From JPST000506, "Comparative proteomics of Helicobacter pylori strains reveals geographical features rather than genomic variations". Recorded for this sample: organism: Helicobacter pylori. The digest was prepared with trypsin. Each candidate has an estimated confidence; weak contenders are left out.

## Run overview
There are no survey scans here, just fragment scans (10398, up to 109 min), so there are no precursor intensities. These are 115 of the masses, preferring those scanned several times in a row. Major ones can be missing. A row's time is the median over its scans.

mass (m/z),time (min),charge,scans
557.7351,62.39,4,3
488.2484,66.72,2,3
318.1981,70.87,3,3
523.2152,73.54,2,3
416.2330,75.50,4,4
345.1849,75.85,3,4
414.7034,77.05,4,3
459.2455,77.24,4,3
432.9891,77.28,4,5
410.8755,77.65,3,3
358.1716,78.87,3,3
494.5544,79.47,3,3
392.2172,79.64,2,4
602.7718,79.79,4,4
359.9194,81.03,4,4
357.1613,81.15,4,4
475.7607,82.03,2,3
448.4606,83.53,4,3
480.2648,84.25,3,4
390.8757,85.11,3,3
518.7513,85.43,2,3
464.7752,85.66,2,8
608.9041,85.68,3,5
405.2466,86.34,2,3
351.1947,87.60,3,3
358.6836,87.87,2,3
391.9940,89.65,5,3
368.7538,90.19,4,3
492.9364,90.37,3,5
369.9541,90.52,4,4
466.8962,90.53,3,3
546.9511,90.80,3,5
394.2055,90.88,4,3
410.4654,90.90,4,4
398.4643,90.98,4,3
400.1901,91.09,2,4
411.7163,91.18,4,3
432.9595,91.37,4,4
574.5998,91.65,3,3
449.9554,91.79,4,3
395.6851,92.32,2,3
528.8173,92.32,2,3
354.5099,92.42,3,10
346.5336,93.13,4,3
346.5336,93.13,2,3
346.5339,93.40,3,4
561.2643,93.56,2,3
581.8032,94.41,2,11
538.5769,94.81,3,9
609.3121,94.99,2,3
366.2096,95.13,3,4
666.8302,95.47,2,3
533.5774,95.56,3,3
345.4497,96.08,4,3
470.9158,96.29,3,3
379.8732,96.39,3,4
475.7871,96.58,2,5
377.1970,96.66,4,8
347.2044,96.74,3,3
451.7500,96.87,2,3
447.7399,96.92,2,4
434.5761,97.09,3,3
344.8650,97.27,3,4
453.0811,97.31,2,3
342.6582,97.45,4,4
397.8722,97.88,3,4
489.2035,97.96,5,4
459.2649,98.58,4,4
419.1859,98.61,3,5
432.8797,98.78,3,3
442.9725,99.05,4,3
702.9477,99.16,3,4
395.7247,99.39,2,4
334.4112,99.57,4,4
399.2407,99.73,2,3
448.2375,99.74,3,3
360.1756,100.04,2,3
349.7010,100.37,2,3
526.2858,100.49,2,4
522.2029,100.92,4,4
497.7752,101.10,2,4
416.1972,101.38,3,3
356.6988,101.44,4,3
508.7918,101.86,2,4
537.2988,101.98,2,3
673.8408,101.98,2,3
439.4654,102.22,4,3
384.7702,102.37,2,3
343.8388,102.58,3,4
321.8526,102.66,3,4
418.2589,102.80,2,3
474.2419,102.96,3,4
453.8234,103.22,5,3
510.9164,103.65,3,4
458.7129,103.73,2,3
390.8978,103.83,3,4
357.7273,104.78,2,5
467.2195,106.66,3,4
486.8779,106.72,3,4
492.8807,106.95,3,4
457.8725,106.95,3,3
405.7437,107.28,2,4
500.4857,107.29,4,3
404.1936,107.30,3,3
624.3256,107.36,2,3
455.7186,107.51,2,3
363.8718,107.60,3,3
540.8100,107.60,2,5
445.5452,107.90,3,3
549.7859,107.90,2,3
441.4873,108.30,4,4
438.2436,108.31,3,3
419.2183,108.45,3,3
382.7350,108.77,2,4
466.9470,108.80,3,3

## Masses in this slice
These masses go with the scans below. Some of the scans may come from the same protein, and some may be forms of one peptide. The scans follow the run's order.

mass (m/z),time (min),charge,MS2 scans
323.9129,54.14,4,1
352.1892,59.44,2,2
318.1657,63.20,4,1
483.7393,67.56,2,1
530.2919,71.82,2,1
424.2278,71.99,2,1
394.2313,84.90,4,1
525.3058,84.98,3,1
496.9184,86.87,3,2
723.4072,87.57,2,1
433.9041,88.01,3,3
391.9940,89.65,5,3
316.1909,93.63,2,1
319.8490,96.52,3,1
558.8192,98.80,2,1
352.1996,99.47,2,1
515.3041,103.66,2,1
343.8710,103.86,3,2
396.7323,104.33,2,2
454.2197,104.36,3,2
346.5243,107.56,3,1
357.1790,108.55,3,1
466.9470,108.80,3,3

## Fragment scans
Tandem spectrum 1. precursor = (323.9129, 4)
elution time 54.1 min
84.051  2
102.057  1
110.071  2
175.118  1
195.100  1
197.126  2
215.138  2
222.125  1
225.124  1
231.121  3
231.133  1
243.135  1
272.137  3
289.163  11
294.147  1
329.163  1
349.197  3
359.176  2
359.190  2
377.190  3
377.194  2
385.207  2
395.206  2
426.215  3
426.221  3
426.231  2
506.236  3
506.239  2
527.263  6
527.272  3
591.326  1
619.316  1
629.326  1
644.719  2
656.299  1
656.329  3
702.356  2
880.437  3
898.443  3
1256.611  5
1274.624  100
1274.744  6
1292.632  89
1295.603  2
Assignments:
m/z 175.12: y1
m/z 289.16: y2
m/z 426.22: y3
m/z 527.27: y4
m/z 385.21: y6(2+)
m/z 898.44: y7
m/z 395.21: b3
m/z 272.14: y2-NH3
m/z 880.44: y7-H2O
m/z 377.19: b3-H2O
m/z 506.24: b4-H2O
m/z 619.32: b5-H2O
m/z 102.06: a1
m/z 1292.63: prec
m/z 110.07: immonium H
Peptide matches: {"EKHELETHNR": 0.90}

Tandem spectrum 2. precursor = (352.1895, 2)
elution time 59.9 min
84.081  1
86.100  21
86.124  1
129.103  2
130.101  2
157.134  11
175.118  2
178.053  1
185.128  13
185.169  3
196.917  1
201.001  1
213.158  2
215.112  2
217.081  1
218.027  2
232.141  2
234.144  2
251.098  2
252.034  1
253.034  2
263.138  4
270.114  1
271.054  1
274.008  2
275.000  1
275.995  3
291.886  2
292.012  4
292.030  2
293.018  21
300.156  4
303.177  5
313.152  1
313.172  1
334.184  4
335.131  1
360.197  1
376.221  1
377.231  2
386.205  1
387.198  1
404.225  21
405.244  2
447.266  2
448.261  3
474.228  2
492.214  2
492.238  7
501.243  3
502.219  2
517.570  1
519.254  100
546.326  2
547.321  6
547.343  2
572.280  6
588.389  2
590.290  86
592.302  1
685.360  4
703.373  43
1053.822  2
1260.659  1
Assignments:
m/z 175.12: y1
m/z 232.14: y2
m/z 303.18: y3
m/z 404.23: y4
m/z 519.25: y5
m/z 590.29: y6
m/z 185.13: b2
m/z 300.16: b3
m/z 215.11: y2-NH3
m/z 387.20: y4-NH3
m/z 501.24: y5-H2O
m/z 502.22: y5-NH3
m/z 572.28: y6-H2O
m/z 157.13: a2
m/z 703.37: prec
m/z 217.08: int(DT)
Peptide matches: {"IADTAGR": 0.99}

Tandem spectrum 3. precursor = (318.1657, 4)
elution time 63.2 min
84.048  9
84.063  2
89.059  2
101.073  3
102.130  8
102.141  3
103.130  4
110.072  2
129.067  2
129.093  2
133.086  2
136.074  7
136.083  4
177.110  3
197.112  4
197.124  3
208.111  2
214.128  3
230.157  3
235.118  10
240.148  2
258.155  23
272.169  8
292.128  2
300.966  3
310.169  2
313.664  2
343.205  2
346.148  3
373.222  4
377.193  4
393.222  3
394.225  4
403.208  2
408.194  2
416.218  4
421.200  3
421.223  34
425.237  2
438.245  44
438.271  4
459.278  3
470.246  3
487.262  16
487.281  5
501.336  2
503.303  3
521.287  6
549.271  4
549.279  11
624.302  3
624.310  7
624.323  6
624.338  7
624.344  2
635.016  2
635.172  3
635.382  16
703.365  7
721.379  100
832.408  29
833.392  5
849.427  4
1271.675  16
Assignments:
m/z 272.17: y2
m/z 373.22: y3
m/z 487.26: y4
m/z 624.32: y5
m/z 721.38: y6
m/z 849.43: y7
m/z 258.16: b2
m/z 421.22: b3
m/z 549.28: b4
m/z 470.25: y4-NH3
m/z 703.37: y6-H2O
m/z 832.41: y7-NH3
m/z 416.22: y7-H2O(2+)
m/z 240.15: b2-H2O
m/z 403.21: b3-H2O
m/z 230.16: a2
m/z 393.22: a3
m/z 521.29: a4
m/z 313.66: prec-H2O(4+)
m/z 235.12: int(PH)
m/z 292.13: int(YQ)
m/z 101.07: immonium Q
m/z 110.07: immonium H
m/z 136.07: immonium Y
Peptide matches: {"RTYQPHNTPR": 0.99}

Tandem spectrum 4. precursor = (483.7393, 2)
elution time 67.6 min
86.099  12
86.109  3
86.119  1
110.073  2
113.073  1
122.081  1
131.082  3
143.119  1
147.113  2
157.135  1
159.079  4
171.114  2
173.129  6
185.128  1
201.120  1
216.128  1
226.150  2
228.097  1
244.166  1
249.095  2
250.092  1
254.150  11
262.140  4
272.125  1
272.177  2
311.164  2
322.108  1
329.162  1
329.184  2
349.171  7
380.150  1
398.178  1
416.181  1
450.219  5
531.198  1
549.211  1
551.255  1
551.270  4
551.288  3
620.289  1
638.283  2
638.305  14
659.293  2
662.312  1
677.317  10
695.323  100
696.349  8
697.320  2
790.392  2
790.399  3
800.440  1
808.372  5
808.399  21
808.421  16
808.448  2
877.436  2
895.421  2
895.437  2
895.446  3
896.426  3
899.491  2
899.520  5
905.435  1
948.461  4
Assignments:
m/z 147.11: y1
m/z 262.14: y2
m/z 349.17: y3
m/z 450.22: y4
m/z 551.27: y5
m/z 638.31: y6
m/z 695.32: y7
m/z 808.40: y8
m/z 895.44: y9
m/z 159.08: b2
m/z 329.18: b4
m/z 620.29: y6-H2O
m/z 677.32: y7-H2O
m/z 790.39: y8-H2O
m/z 877.44: y9-H2O
m/z 254.15: b3-H2O
m/z 131.08: a2
m/z 244.17: a3
m/z 143.12: int(IG-CO)
m/z 171.11: int(IG)
m/z 173.13: int(SI-CO)
m/z 201.12: int(SI)
m/z 86.10: immonium L/I
Peptide matches: {"ASIGSTTSDK": 0.99}

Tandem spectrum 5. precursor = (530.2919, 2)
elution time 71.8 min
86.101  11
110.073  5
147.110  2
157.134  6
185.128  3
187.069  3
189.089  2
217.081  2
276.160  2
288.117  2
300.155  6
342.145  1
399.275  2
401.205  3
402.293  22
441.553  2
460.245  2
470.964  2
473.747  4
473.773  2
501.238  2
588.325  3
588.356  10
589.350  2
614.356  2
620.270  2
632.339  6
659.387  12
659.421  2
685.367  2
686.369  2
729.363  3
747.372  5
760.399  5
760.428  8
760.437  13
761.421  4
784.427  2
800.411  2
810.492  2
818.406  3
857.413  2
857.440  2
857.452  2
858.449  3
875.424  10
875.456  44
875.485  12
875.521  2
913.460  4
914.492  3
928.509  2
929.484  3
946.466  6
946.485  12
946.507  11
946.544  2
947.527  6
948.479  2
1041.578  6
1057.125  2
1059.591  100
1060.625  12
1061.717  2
Relative to scan 2, this peptide measures about 356.20 Da heavier. Shared peaks include that scan's b2 and b3. Moved by the same mass: that scan's y2 to 588.36 (y5 here), y3 to 659.39 (y6 here), y4 to 760.43 (y7 here), y5 to 875.46 (y8 here), y6 to 946.49 (y9 here).
Assignments:
m/z 147.11: y1
m/z 276.16: y2
m/z 588.36: y5
m/z 659.39: y6
m/z 760.43: y7
m/z 875.46: y8
m/z 946.49: y9
m/z 473.75: y9(2+)
m/z 185.13: b2
m/z 300.16: b3
m/z 401.21: b4
m/z 685.37: b7
m/z 784.43: b8
m/z 913.46: b9
m/z 857.45: y8-H2O
m/z 858.45: y8-NH3
m/z 928.51: y9-H2O
m/z 929.48: y9-NH3
m/z 157.13: a2
m/z 288.12: int(ADT)
m/z 589.35: y5 M+1
m/z 761.42: y7 M+1
Peptide matches: {"IADTAGRVEK": 0.99}

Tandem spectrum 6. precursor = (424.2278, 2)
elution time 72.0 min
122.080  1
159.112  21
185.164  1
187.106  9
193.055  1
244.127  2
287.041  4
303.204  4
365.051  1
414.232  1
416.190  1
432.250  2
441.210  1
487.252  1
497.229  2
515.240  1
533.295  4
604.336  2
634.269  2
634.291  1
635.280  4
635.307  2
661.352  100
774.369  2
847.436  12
Assignments:
m/z 303.20: y3
m/z 432.25: y4
m/z 533.30: y5
m/z 604.34: y6
m/z 661.35: y7
m/z 187.11: b2
m/z 244.13: b3
m/z 414.23: y4-H2O
m/z 159.11: a2
Peptide matches: {"SVGATEGVK": 0.99}

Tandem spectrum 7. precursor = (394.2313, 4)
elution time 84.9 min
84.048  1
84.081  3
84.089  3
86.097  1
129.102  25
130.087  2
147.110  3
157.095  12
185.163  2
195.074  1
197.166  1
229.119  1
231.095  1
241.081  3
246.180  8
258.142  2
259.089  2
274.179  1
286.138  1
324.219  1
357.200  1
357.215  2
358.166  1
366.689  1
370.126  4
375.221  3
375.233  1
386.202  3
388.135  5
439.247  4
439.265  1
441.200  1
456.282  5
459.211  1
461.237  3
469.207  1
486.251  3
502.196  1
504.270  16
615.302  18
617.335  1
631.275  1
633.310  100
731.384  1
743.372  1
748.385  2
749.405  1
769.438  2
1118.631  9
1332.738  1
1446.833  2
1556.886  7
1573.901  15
Assignments:
m/z 147.11: y1
m/z 504.27: y4
m/z 748.39: y6
m/z 1118.63: y9
m/z 617.34: y10(2+)
m/z 1332.74: y11
m/z 456.28: b4
m/z 129.10: y1-H2O
m/z 130.09: y1-NH3
m/z 258.14: y2-NH3
m/z 386.20: y3-NH3
m/z 486.25: y4-H2O
m/z 731.38: y6-NH3
m/z 324.22: b3-NH3
m/z 439.25: b4-NH3
m/z 1573.90: prec
m/z 84.08: immonium K-NH3
m/z 86.10: immonium L/I
Peptide matches: {"KLVDNKKPFTQQK": 0.99}

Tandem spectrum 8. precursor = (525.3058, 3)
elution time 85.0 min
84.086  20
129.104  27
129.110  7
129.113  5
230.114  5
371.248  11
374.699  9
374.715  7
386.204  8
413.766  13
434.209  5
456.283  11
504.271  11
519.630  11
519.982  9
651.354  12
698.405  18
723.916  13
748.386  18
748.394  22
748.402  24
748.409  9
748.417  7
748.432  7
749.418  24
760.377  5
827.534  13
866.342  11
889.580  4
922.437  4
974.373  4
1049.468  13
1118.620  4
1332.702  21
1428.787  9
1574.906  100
The same neutral mass as scan 7, in a different charge state and at about the same time. The peaks in common include that scan's b4, y4, y6 and y9.
Assignments:
m/z 504.27: y4
m/z 651.35: y5
m/z 748.40: y6
m/z 374.70: y6(2+)
m/z 1118.62: y9
m/z 1332.70: y11
m/z 456.28: b4
m/z 698.41: b6
m/z 413.77: b7(2+)
m/z 129.10: y1-H2O
m/z 386.20: y3-NH3
m/z 1428.79: y12-NH3
m/z 519.63: prec-NH3(3+)
Peptide matches: {"KLVDNKKPFTQQK": 0.99}

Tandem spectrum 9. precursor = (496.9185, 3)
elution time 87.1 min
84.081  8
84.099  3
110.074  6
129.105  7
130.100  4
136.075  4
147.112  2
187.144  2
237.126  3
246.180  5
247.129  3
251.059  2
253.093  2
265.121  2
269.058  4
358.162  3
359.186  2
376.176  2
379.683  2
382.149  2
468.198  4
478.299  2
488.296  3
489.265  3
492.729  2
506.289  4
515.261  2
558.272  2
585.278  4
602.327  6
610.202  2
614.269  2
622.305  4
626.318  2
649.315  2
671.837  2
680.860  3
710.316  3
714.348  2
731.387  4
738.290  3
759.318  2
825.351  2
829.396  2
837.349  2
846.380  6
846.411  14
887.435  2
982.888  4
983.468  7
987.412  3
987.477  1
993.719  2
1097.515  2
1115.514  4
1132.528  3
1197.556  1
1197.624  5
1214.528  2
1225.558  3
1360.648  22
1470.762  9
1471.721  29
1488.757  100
Assignments:
m/z 147.11: y1
m/z 246.18: y2
m/z 488.30: y4
m/z 602.33: y5
m/z 731.39: y6
m/z 846.38: y7
m/z 983.47: y8
m/z 1197.56: y10
m/z 1360.65: y11
m/z 506.29: b4
m/z 379.68: b6(2+)
m/z 887.44: b7
m/z 1115.51: b9
m/z 558.27: b9(2+)
m/z 622.31: b10(2+)
m/z 671.84: b11(2+)
m/z 129.11: y1-H2O
m/z 585.28: y5-NH3
m/z 714.35: y6-NH3
m/z 829.40: y7-NH3
m/z 376.18: b3-NH3
m/z 489.27: b4-NH3
m/z 626.32: b5-NH3
m/z 492.73: b8-NH3(2+)
m/z 1097.52: b9-H2O
m/z 1225.56: b10-H2O
m/z 478.30: a4
m/z 1488.76: prec
m/z 515.26: int(YTIH)
m/z 84.08: immonium K-NH3
m/z 110.07: immonium H
m/z 136.08: immonium Y
Peptide matches: {"KYTIHDENNQVK": 0.98}

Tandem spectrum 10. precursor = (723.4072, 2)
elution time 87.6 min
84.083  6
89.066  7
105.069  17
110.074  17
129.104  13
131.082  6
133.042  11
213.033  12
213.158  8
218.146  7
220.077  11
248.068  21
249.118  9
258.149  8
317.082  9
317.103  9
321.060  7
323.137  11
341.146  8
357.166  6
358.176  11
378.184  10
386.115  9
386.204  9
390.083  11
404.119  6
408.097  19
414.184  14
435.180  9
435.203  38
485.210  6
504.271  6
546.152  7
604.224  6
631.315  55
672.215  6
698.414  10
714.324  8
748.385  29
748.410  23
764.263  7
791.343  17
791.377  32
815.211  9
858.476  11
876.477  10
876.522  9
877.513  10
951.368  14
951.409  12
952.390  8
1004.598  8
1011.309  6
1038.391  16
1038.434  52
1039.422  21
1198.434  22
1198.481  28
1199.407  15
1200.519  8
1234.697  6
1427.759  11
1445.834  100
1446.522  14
Assignments:
m/z 504.27: y4
m/z 748.41: y6
m/z 876.48: y7
m/z 1004.60: y8
m/z 213.16: b2
m/z 698.41: b6
m/z 129.10: y1-H2O
m/z 258.15: y2-NH3
m/z 386.20: y3-NH3
m/z 858.48: y7-H2O
m/z 84.08: immonium K-NH3
Peptide matches: {"LVDNKKPFTQQK": 0.90}

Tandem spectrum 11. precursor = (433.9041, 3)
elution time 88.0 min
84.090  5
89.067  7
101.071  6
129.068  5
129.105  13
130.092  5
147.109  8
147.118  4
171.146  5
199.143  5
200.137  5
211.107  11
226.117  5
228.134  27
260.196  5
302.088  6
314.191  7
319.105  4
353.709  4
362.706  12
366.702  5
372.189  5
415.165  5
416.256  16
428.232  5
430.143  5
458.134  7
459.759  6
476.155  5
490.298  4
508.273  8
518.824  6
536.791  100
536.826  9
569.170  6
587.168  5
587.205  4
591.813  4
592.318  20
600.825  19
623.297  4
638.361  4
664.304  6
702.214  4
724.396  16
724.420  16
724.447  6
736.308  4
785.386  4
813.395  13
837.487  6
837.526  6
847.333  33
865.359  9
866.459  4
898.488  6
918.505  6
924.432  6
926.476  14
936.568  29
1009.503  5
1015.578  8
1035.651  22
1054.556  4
Assignments:
m/z 147.11: y1
m/z 260.20: y2
m/z 918.51: y9
m/z 459.76: y9(2+)
m/z 1015.58: y10
m/z 508.27: y10(2+)
m/z 536.79: y11(2+)
m/z 600.83: y12(2+)
m/z 228.13: b2
m/z 129.11: y1-H2O
m/z 1054.56: y11-H2O
m/z 591.81: y12-H2O(2+)
m/z 592.32: y12-NH3(2+)
m/z 211.11: b2-NH3
m/z 200.14: a2
m/z 428.23: prec-NH3(3+)
m/z 101.07: immonium Q
Peptide matches: {"VQGPGSGRETAIK": 0.99}

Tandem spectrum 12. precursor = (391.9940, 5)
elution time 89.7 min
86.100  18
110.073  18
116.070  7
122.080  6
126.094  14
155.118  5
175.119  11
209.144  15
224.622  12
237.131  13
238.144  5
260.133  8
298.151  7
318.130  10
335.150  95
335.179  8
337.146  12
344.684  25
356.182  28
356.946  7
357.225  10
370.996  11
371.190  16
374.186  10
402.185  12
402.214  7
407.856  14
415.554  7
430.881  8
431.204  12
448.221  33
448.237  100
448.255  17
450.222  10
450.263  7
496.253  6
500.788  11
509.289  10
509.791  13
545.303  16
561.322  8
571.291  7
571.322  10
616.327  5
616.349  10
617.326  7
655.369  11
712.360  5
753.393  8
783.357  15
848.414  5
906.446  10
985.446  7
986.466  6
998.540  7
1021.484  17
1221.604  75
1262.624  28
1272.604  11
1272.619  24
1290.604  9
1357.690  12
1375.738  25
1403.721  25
Assignments:
m/z 175.12: y1
m/z 335.15: y2
m/z 448.24: y3
m/z 224.62: y3(2+)
m/z 561.32: y4
m/z 237.13: b2
m/z 374.19: b3
m/z 783.36: b6
m/z 496.25: b8(2+)
m/z 318.13: y2-NH3
m/z 431.20: y3-NH3
m/z 356.18: b3-H2O
m/z 1290.60: b11-H2O
m/z 209.14: a2
m/z 110.07: immonium H
Peptide matches: {"HVHH[Carbamidomethyl]TNAHSVMSLLC[Carbamidomethyl]R": 0.40, "HVHHTNAH[Carbamidomethyl]SVMSLLC[Carbamidomethyl]R": 0.10, "HVHHTNAHSVM[Carbamidomethyl]SLLC[Carbamidomethyl]R": 0.10, "[Carbamidomethyl]-HVHHTNAHSVMSLLC[Carbamidomethyl]R": 0.05}
Same sequence; the site is what is uncertain.

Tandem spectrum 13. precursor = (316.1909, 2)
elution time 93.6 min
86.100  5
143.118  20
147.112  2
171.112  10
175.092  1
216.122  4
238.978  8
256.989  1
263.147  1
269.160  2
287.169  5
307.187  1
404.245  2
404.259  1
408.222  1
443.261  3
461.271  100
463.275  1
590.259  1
Assignments:
m/z 147.11: y1
m/z 404.25: y4
m/z 461.27: y5
m/z 171.11: b2
m/z 443.26: y5-H2O
m/z 143.12: a2
m/z 307.19: prec-H2O(2+)
Peptide matches: {"GLGSGIK": 0.95}

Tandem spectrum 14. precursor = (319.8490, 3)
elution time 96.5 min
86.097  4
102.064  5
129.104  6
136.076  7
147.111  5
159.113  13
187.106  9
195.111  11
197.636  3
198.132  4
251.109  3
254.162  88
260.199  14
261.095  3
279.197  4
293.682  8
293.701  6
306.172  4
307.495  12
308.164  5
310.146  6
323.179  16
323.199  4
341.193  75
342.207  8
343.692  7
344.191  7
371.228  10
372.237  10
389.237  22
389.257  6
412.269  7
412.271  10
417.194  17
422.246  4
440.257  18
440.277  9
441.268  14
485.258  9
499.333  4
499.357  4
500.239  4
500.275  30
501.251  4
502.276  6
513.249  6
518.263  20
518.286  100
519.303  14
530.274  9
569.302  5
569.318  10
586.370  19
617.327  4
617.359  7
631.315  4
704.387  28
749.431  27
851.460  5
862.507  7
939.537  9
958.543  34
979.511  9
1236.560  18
Assignments:
m/z 147.11: y1
m/z 260.20: y2
m/z 389.24: y3
m/z 518.29: y4
m/z 617.36: y5
m/z 704.39: y6
m/z 254.16: b2
m/z 341.19: b3
m/z 440.26: b4
m/z 569.30: b5
m/z 129.10: y1-H2O
m/z 371.23: y3-H2O
m/z 500.28: y4-H2O
m/z 501.25: y4-NH3
m/z 343.69: y6-H2O(2+)
m/z 344.19: y6-NH3(2+)
m/z 323.18: b3-H2O
m/z 422.25: b4-H2O
m/z 412.27: a4
m/z 159.11: int(SV-CO)
m/z 187.11: int(SV)
m/z 86.10: immonium L/I
Peptide matches: {"RPSVEEIK": 0.99}

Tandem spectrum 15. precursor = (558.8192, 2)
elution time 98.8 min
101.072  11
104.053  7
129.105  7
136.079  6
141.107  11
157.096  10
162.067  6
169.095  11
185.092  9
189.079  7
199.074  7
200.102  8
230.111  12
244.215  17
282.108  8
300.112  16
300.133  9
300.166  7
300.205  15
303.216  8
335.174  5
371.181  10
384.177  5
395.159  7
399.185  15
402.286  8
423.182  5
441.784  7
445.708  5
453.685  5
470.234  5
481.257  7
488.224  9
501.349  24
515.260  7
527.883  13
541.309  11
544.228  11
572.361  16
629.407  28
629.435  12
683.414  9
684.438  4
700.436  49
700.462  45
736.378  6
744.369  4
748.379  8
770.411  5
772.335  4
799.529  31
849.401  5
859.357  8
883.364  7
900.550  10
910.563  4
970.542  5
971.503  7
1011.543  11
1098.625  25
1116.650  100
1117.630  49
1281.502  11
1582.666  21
Assignments:
m/z 303.22: y2
m/z 402.29: y3
m/z 501.35: y4
m/z 629.41: y5
m/z 700.44: y6
m/z 799.53: y7
m/z 900.55: y8
m/z 488.22: b5
m/z 970.54: b9
m/z 129.11: y1-H2O
m/z 683.41: y6-NH3
m/z 441.78: y8-H2O(2+)
m/z 199.07: b2-H2O
m/z 300.11: b3-H2O
m/z 399.19: b4-H2O
m/z 470.23: b5-H2O
m/z 101.07: immonium Q
Peptide matches: {"ESTVAQVVRK": 0.99}

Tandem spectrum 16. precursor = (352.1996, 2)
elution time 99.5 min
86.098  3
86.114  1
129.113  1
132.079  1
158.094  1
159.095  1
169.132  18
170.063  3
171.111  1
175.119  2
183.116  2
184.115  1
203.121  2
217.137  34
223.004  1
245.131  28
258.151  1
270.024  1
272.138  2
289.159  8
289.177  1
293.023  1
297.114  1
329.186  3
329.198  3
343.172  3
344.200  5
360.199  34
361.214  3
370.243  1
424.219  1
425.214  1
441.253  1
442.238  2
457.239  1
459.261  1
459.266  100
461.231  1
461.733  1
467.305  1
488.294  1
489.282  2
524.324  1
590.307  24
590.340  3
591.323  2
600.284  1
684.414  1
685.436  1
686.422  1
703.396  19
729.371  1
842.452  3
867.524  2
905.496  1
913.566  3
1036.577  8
Assignments:
m/z 175.12: y1
m/z 289.16: y3
m/z 360.20: y4
m/z 459.27: y5
m/z 590.31: y6
m/z 245.13: b2
m/z 344.20: b3
m/z 158.09: y1-NH3
m/z 272.14: y3-NH3
m/z 343.17: y4-NH3
m/z 442.24: y5-NH3
m/z 217.14: a2
m/z 703.40: prec
m/z 171.11: int(VA)
m/z 86.10: immonium L/I
m/z 129.11: immonium R
Peptide matches: {"LMVAGGR": 0.99}

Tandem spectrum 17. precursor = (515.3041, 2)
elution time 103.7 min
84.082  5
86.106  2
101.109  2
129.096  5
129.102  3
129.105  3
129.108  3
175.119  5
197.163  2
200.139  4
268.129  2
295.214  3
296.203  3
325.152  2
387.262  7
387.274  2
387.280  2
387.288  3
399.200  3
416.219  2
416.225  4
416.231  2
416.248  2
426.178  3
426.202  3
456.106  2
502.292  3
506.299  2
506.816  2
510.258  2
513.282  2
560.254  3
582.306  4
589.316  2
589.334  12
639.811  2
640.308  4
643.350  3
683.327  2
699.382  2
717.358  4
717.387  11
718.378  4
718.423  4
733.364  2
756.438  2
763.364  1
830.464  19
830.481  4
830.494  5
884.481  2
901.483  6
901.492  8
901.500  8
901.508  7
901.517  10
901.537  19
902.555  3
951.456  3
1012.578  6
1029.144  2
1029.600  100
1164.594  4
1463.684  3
Assignments:
m/z 175.12: y1
m/z 387.27: y3
m/z 502.29: y4
m/z 589.33: y5
m/z 717.39: y6
m/z 830.48: y7
m/z 901.51: y8
m/z 200.14: b2
m/z 643.35: b6
m/z 756.44: b7
m/z 699.38: y6-H2O
m/z 884.48: y8-NH3
m/z 295.21: b3-H2O
m/z 296.20: b3-NH3
m/z 101.11: a1
m/z 506.30: prec-H2O(2+)
m/z 1029.60: prec
m/z 84.08: immonium K-NH3
Peptide matches: {"KAIQSDIVR": 0.99}

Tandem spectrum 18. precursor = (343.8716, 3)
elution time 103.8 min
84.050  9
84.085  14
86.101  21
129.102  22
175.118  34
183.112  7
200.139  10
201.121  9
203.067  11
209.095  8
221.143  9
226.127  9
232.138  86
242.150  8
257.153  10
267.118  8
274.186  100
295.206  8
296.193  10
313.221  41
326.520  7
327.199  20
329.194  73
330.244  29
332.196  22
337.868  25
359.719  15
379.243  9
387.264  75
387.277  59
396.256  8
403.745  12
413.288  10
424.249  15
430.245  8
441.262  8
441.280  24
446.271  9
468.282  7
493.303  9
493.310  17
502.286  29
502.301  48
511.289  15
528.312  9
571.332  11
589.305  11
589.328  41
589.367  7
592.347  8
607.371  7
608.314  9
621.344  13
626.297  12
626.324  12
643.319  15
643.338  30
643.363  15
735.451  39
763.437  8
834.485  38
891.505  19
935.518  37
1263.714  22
The same neutral mass as scan 17, in a different charge state and at about the same time. Shared peaks include that scan's b2, b6, y1, y4 and y5.
Assignments:
m/z 175.12: y1
m/z 274.19: y2
m/z 502.30: y4
m/z 589.33: y5
m/z 200.14: b2
m/z 313.22: b3
m/z 441.28: b4
m/z 221.14: b4(2+)
m/z 528.31: b5
m/z 643.34: b6
m/z 183.11: b2-NH3
m/z 296.19: b3-NH3
m/z 424.25: b4-NH3
m/z 511.29: b5-NH3
m/z 413.29: a4
m/z 337.87: prec-H2O(3+)
Peptide matches: {"KAIQSDIVR": 0.99}

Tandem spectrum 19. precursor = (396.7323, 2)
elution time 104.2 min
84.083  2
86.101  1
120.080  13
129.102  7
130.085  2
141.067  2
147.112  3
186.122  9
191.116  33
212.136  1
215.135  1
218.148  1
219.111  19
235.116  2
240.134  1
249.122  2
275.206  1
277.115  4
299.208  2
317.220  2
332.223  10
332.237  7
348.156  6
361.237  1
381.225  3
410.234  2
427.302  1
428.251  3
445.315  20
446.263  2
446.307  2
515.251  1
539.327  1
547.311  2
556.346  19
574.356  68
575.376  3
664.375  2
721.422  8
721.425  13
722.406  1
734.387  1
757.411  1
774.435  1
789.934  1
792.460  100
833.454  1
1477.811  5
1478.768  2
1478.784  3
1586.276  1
Assignments:
m/z 147.11: y1
m/z 275.21: y2
m/z 332.22: y3
m/z 445.32: y4
m/z 574.36: y5
m/z 721.43: y6
m/z 219.11: b2
m/z 348.16: b3
m/z 129.10: y1-H2O
m/z 130.09: y1-NH3
m/z 427.30: y4-H2O
m/z 556.35: y5-H2O
m/z 191.12: a2
m/z 792.46: prec
m/z 186.12: int(GK)
m/z 249.12: int(FE-CO)
m/z 277.12: int(FE)
m/z 299.21: int(IGK)
m/z 428.25: int(EIGK)
m/z 84.08: immonium K-NH3
m/z 120.08: immonium F
Peptide matches: {"AFEIGKK": 0.99}

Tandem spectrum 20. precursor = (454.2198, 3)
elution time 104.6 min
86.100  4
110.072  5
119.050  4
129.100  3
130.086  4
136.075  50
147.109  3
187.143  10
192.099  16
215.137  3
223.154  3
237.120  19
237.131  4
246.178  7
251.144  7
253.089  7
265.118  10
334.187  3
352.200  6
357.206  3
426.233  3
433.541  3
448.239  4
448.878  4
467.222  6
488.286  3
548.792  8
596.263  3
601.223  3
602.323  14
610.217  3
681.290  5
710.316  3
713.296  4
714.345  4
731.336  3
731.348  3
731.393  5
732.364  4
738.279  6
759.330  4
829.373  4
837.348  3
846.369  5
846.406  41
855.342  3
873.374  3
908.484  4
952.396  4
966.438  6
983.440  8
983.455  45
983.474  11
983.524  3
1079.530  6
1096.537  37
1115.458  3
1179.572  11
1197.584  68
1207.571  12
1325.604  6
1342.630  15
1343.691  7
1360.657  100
Relative to scan 9, the neutral mass is about 128.10 Da lighter. The peaks in common include that scan's y1, y2, y4, y5 and y8. Shifted by that mass: that scan's b7 to 759.33 (b6 here).
Assignments:
m/z 147.11: y1
m/z 246.18: y2
m/z 488.29: y4
m/z 602.32: y5
m/z 731.35: y6
m/z 846.41: y7
m/z 983.46: y8
m/z 1096.54: y9
m/z 548.79: y9(2+)
m/z 1197.58: y10
m/z 265.12: b2
m/z 759.33: b6
m/z 873.37: b7
m/z 1115.46: b9
m/z 129.10: y1-H2O
m/z 130.09: y1-NH3
m/z 357.21: y3-NH3
m/z 714.35: y6-NH3
m/z 829.37: y7-NH3
m/z 966.44: y8-NH3
m/z 1079.53: y9-NH3
m/z 1179.57: y10-H2O
m/z 855.34: b7-H2O
m/z 237.12: a2
m/z 731.34: a6
m/z 1360.66: prec
m/z 187.14: int(TI-CO)
m/z 215.14: int(TI)
m/z 253.09: int(HD)
m/z 334.19: int(TIH-H2O)
m/z 352.20: int(TIH)
m/z 467.22: int(TIHD)
m/z 110.07: immonium H
m/z 136.08: immonium Y
Peptide matches: {"YTIHDENNQVK": 0.99}

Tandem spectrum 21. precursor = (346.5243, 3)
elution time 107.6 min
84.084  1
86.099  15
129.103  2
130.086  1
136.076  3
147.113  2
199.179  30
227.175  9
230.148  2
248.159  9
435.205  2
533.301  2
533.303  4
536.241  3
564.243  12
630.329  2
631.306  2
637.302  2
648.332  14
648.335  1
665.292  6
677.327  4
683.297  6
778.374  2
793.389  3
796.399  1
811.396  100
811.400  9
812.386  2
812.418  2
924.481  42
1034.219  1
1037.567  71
Assignments:
m/z 147.11: y1
m/z 248.16: y2
m/z 533.30: y4
m/z 648.33: y5
m/z 811.40: y6
m/z 924.48: y7
m/z 227.18: b2
m/z 129.10: y1-H2O
m/z 130.09: y1-NH3
m/z 230.15: y2-H2O
m/z 631.31: y5-NH3
m/z 793.39: y6-H2O
m/z 199.18: a2
m/z 1037.57: prec
m/z 435.21: int(YDR)
m/z 564.24: int(YDRE)
m/z 136.08: immonium Y
m/z 812.39: y6 M+1
Peptide matches: {"LIYDRETK": 0.99}

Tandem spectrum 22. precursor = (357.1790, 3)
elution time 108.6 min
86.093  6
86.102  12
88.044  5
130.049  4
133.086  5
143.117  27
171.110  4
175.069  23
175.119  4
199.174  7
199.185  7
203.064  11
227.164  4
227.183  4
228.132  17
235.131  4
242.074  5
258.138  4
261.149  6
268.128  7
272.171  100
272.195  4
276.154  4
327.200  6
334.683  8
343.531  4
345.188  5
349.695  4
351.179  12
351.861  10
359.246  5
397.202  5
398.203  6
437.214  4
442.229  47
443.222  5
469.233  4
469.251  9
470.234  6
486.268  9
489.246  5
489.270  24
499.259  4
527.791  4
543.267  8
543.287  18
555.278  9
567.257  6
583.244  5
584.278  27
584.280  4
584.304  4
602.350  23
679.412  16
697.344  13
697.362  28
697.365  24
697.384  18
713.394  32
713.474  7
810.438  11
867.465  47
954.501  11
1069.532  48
Assignments:
m/z 261.15: y2
m/z 398.20: y3
m/z 469.25: y4
m/z 235.13: y4(2+)
m/z 584.28: y5
m/z 697.36: y6
m/z 810.44: y7
m/z 867.47: y8
m/z 954.50: y9
m/z 203.06: b2
m/z 486.27: b5
m/z 567.26: y5-NH3
m/z 397.20: y7-NH3(2+)
m/z 469.23: y9-NH3(2+)
m/z 242.07: b3-H2O
m/z 175.07: a2
m/z 351.18: prec-H2O(3+)
m/z 1069.53: prec
m/z 437.21: int(LDAH)
Peptide matches: {"DSGILDAHNK": 0.99}

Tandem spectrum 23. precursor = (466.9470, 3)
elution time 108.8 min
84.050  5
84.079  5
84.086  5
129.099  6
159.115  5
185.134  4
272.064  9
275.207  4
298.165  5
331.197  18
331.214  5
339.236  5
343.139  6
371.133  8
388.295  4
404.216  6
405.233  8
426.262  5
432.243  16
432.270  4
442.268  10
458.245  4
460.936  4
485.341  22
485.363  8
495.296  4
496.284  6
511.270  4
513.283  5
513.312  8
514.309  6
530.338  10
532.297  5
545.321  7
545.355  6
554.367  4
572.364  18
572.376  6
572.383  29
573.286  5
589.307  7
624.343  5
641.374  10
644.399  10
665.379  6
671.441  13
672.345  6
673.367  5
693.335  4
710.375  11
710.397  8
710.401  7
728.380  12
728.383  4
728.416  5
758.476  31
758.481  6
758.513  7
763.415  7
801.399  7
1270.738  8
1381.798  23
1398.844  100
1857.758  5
Assignments:
m/z 275.21: y2
m/z 388.30: y3
m/z 485.34: y4
m/z 572.38: y5
m/z 671.44: y6
m/z 758.48: y7
m/z 1270.74: y12
m/z 442.27: b4
m/z 513.31: b5
m/z 641.37: b6
m/z 728.38: b7
m/z 129.10: y1-H2O
m/z 554.37: y5-H2O
m/z 495.30: b5-H2O
m/z 496.28: b5-NH3
m/z 624.34: b6-NH3
m/z 710.38: b7-H2O
m/z 405.23: b8-H2O(2+)
m/z 460.94: prec-H2O(3+)
m/z 1398.84: prec
m/z 339.24: int(PLK)
m/z 84.08: immonium K-NH3
Peptide matches: {"KAIEAQSVSPLKK": 0.99}

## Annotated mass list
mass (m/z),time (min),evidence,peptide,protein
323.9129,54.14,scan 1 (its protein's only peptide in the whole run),EKHELETHNR,rplF (rests on one peptide)
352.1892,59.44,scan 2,IADTAGR,rpmE
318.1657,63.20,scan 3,RTYQPHNTPR,rpmH
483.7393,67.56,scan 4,ASIGSTTSDK,flaA
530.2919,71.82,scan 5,IADTAGRVEK,rpmE
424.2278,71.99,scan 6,SVGATEGVK,rpsK
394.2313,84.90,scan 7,KLVDNKKPFTQQK,a variant or close relative of cag7
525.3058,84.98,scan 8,KLVDNKKPFTQQK,a variant or close relative of cag7
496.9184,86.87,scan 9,KYTIHDENNQVK,rpsQ
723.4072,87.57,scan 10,LVDNKKPFTQQK,a variant or close relative of cag7
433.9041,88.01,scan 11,VQGPGSGRETAIK,rpsK
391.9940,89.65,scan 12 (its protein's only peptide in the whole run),HVHH[Carbamidomethyl]TNAHSVMSLLC[Carbamidomethyl]R (only a guess),"rpmI, if the peptide is right (rests on one peptide)"
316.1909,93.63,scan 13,GLGSGIK,tatA
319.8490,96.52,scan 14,RPSVEEIK,NADH dehydrogenase (A0A4Y4WQZ7)
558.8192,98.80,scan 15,ESTVAQVVRK,atpA
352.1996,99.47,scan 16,LMVAGGR,bioB
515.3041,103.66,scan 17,KAIQSDIVR,flaA
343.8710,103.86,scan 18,KAIQSDIVR,flaA
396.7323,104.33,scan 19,AFEIGKK,oorC
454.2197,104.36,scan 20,YTIHDENNQVK,rpsQ
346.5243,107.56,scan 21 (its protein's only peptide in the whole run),LIYDRETK,RNA-binding protein (A0AB74KNA1) (rests on one peptide)
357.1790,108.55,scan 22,DSGILDAHNK,3-oxoacyl-[acyl-carrier-protein] synthase 2 (A0AB37UZL3)
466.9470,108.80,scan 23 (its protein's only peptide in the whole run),KAIEAQSVSPLKK,Uncharacterized protein (A0AAC8N3F4) (rests on one peptide)

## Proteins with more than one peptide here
- Scans 2 and 5: 2 peptides of Large ribosomal subunit protein bL31 (rpmE, P66185). These scans cover residues 50-59 of its 67 residues.
- Scans 4, 17 and 18: 2 peptides of Flagellin A (flaA, P0A0S1). These scans cover residues 110-118 and 159-168 of its 510 residues.
- Scans 6 and 11: 2 peptides of Small ribosomal subunit protein uS11 (rpsK, Q9ZJT3). These scans cover residues 87-108 of its 131 residues.
- Scans 7, 8 and 10: 2 peptides of Cag pathogenicity island protein 7 (cag7, A0A2Z5VER1) or of its close relatives.
- Scans 9 and 20: 2 peptides of Small ribosomal subunit protein uS17 (rpsQ, P66449). These scans cover residues 46-57 of its 86 residues.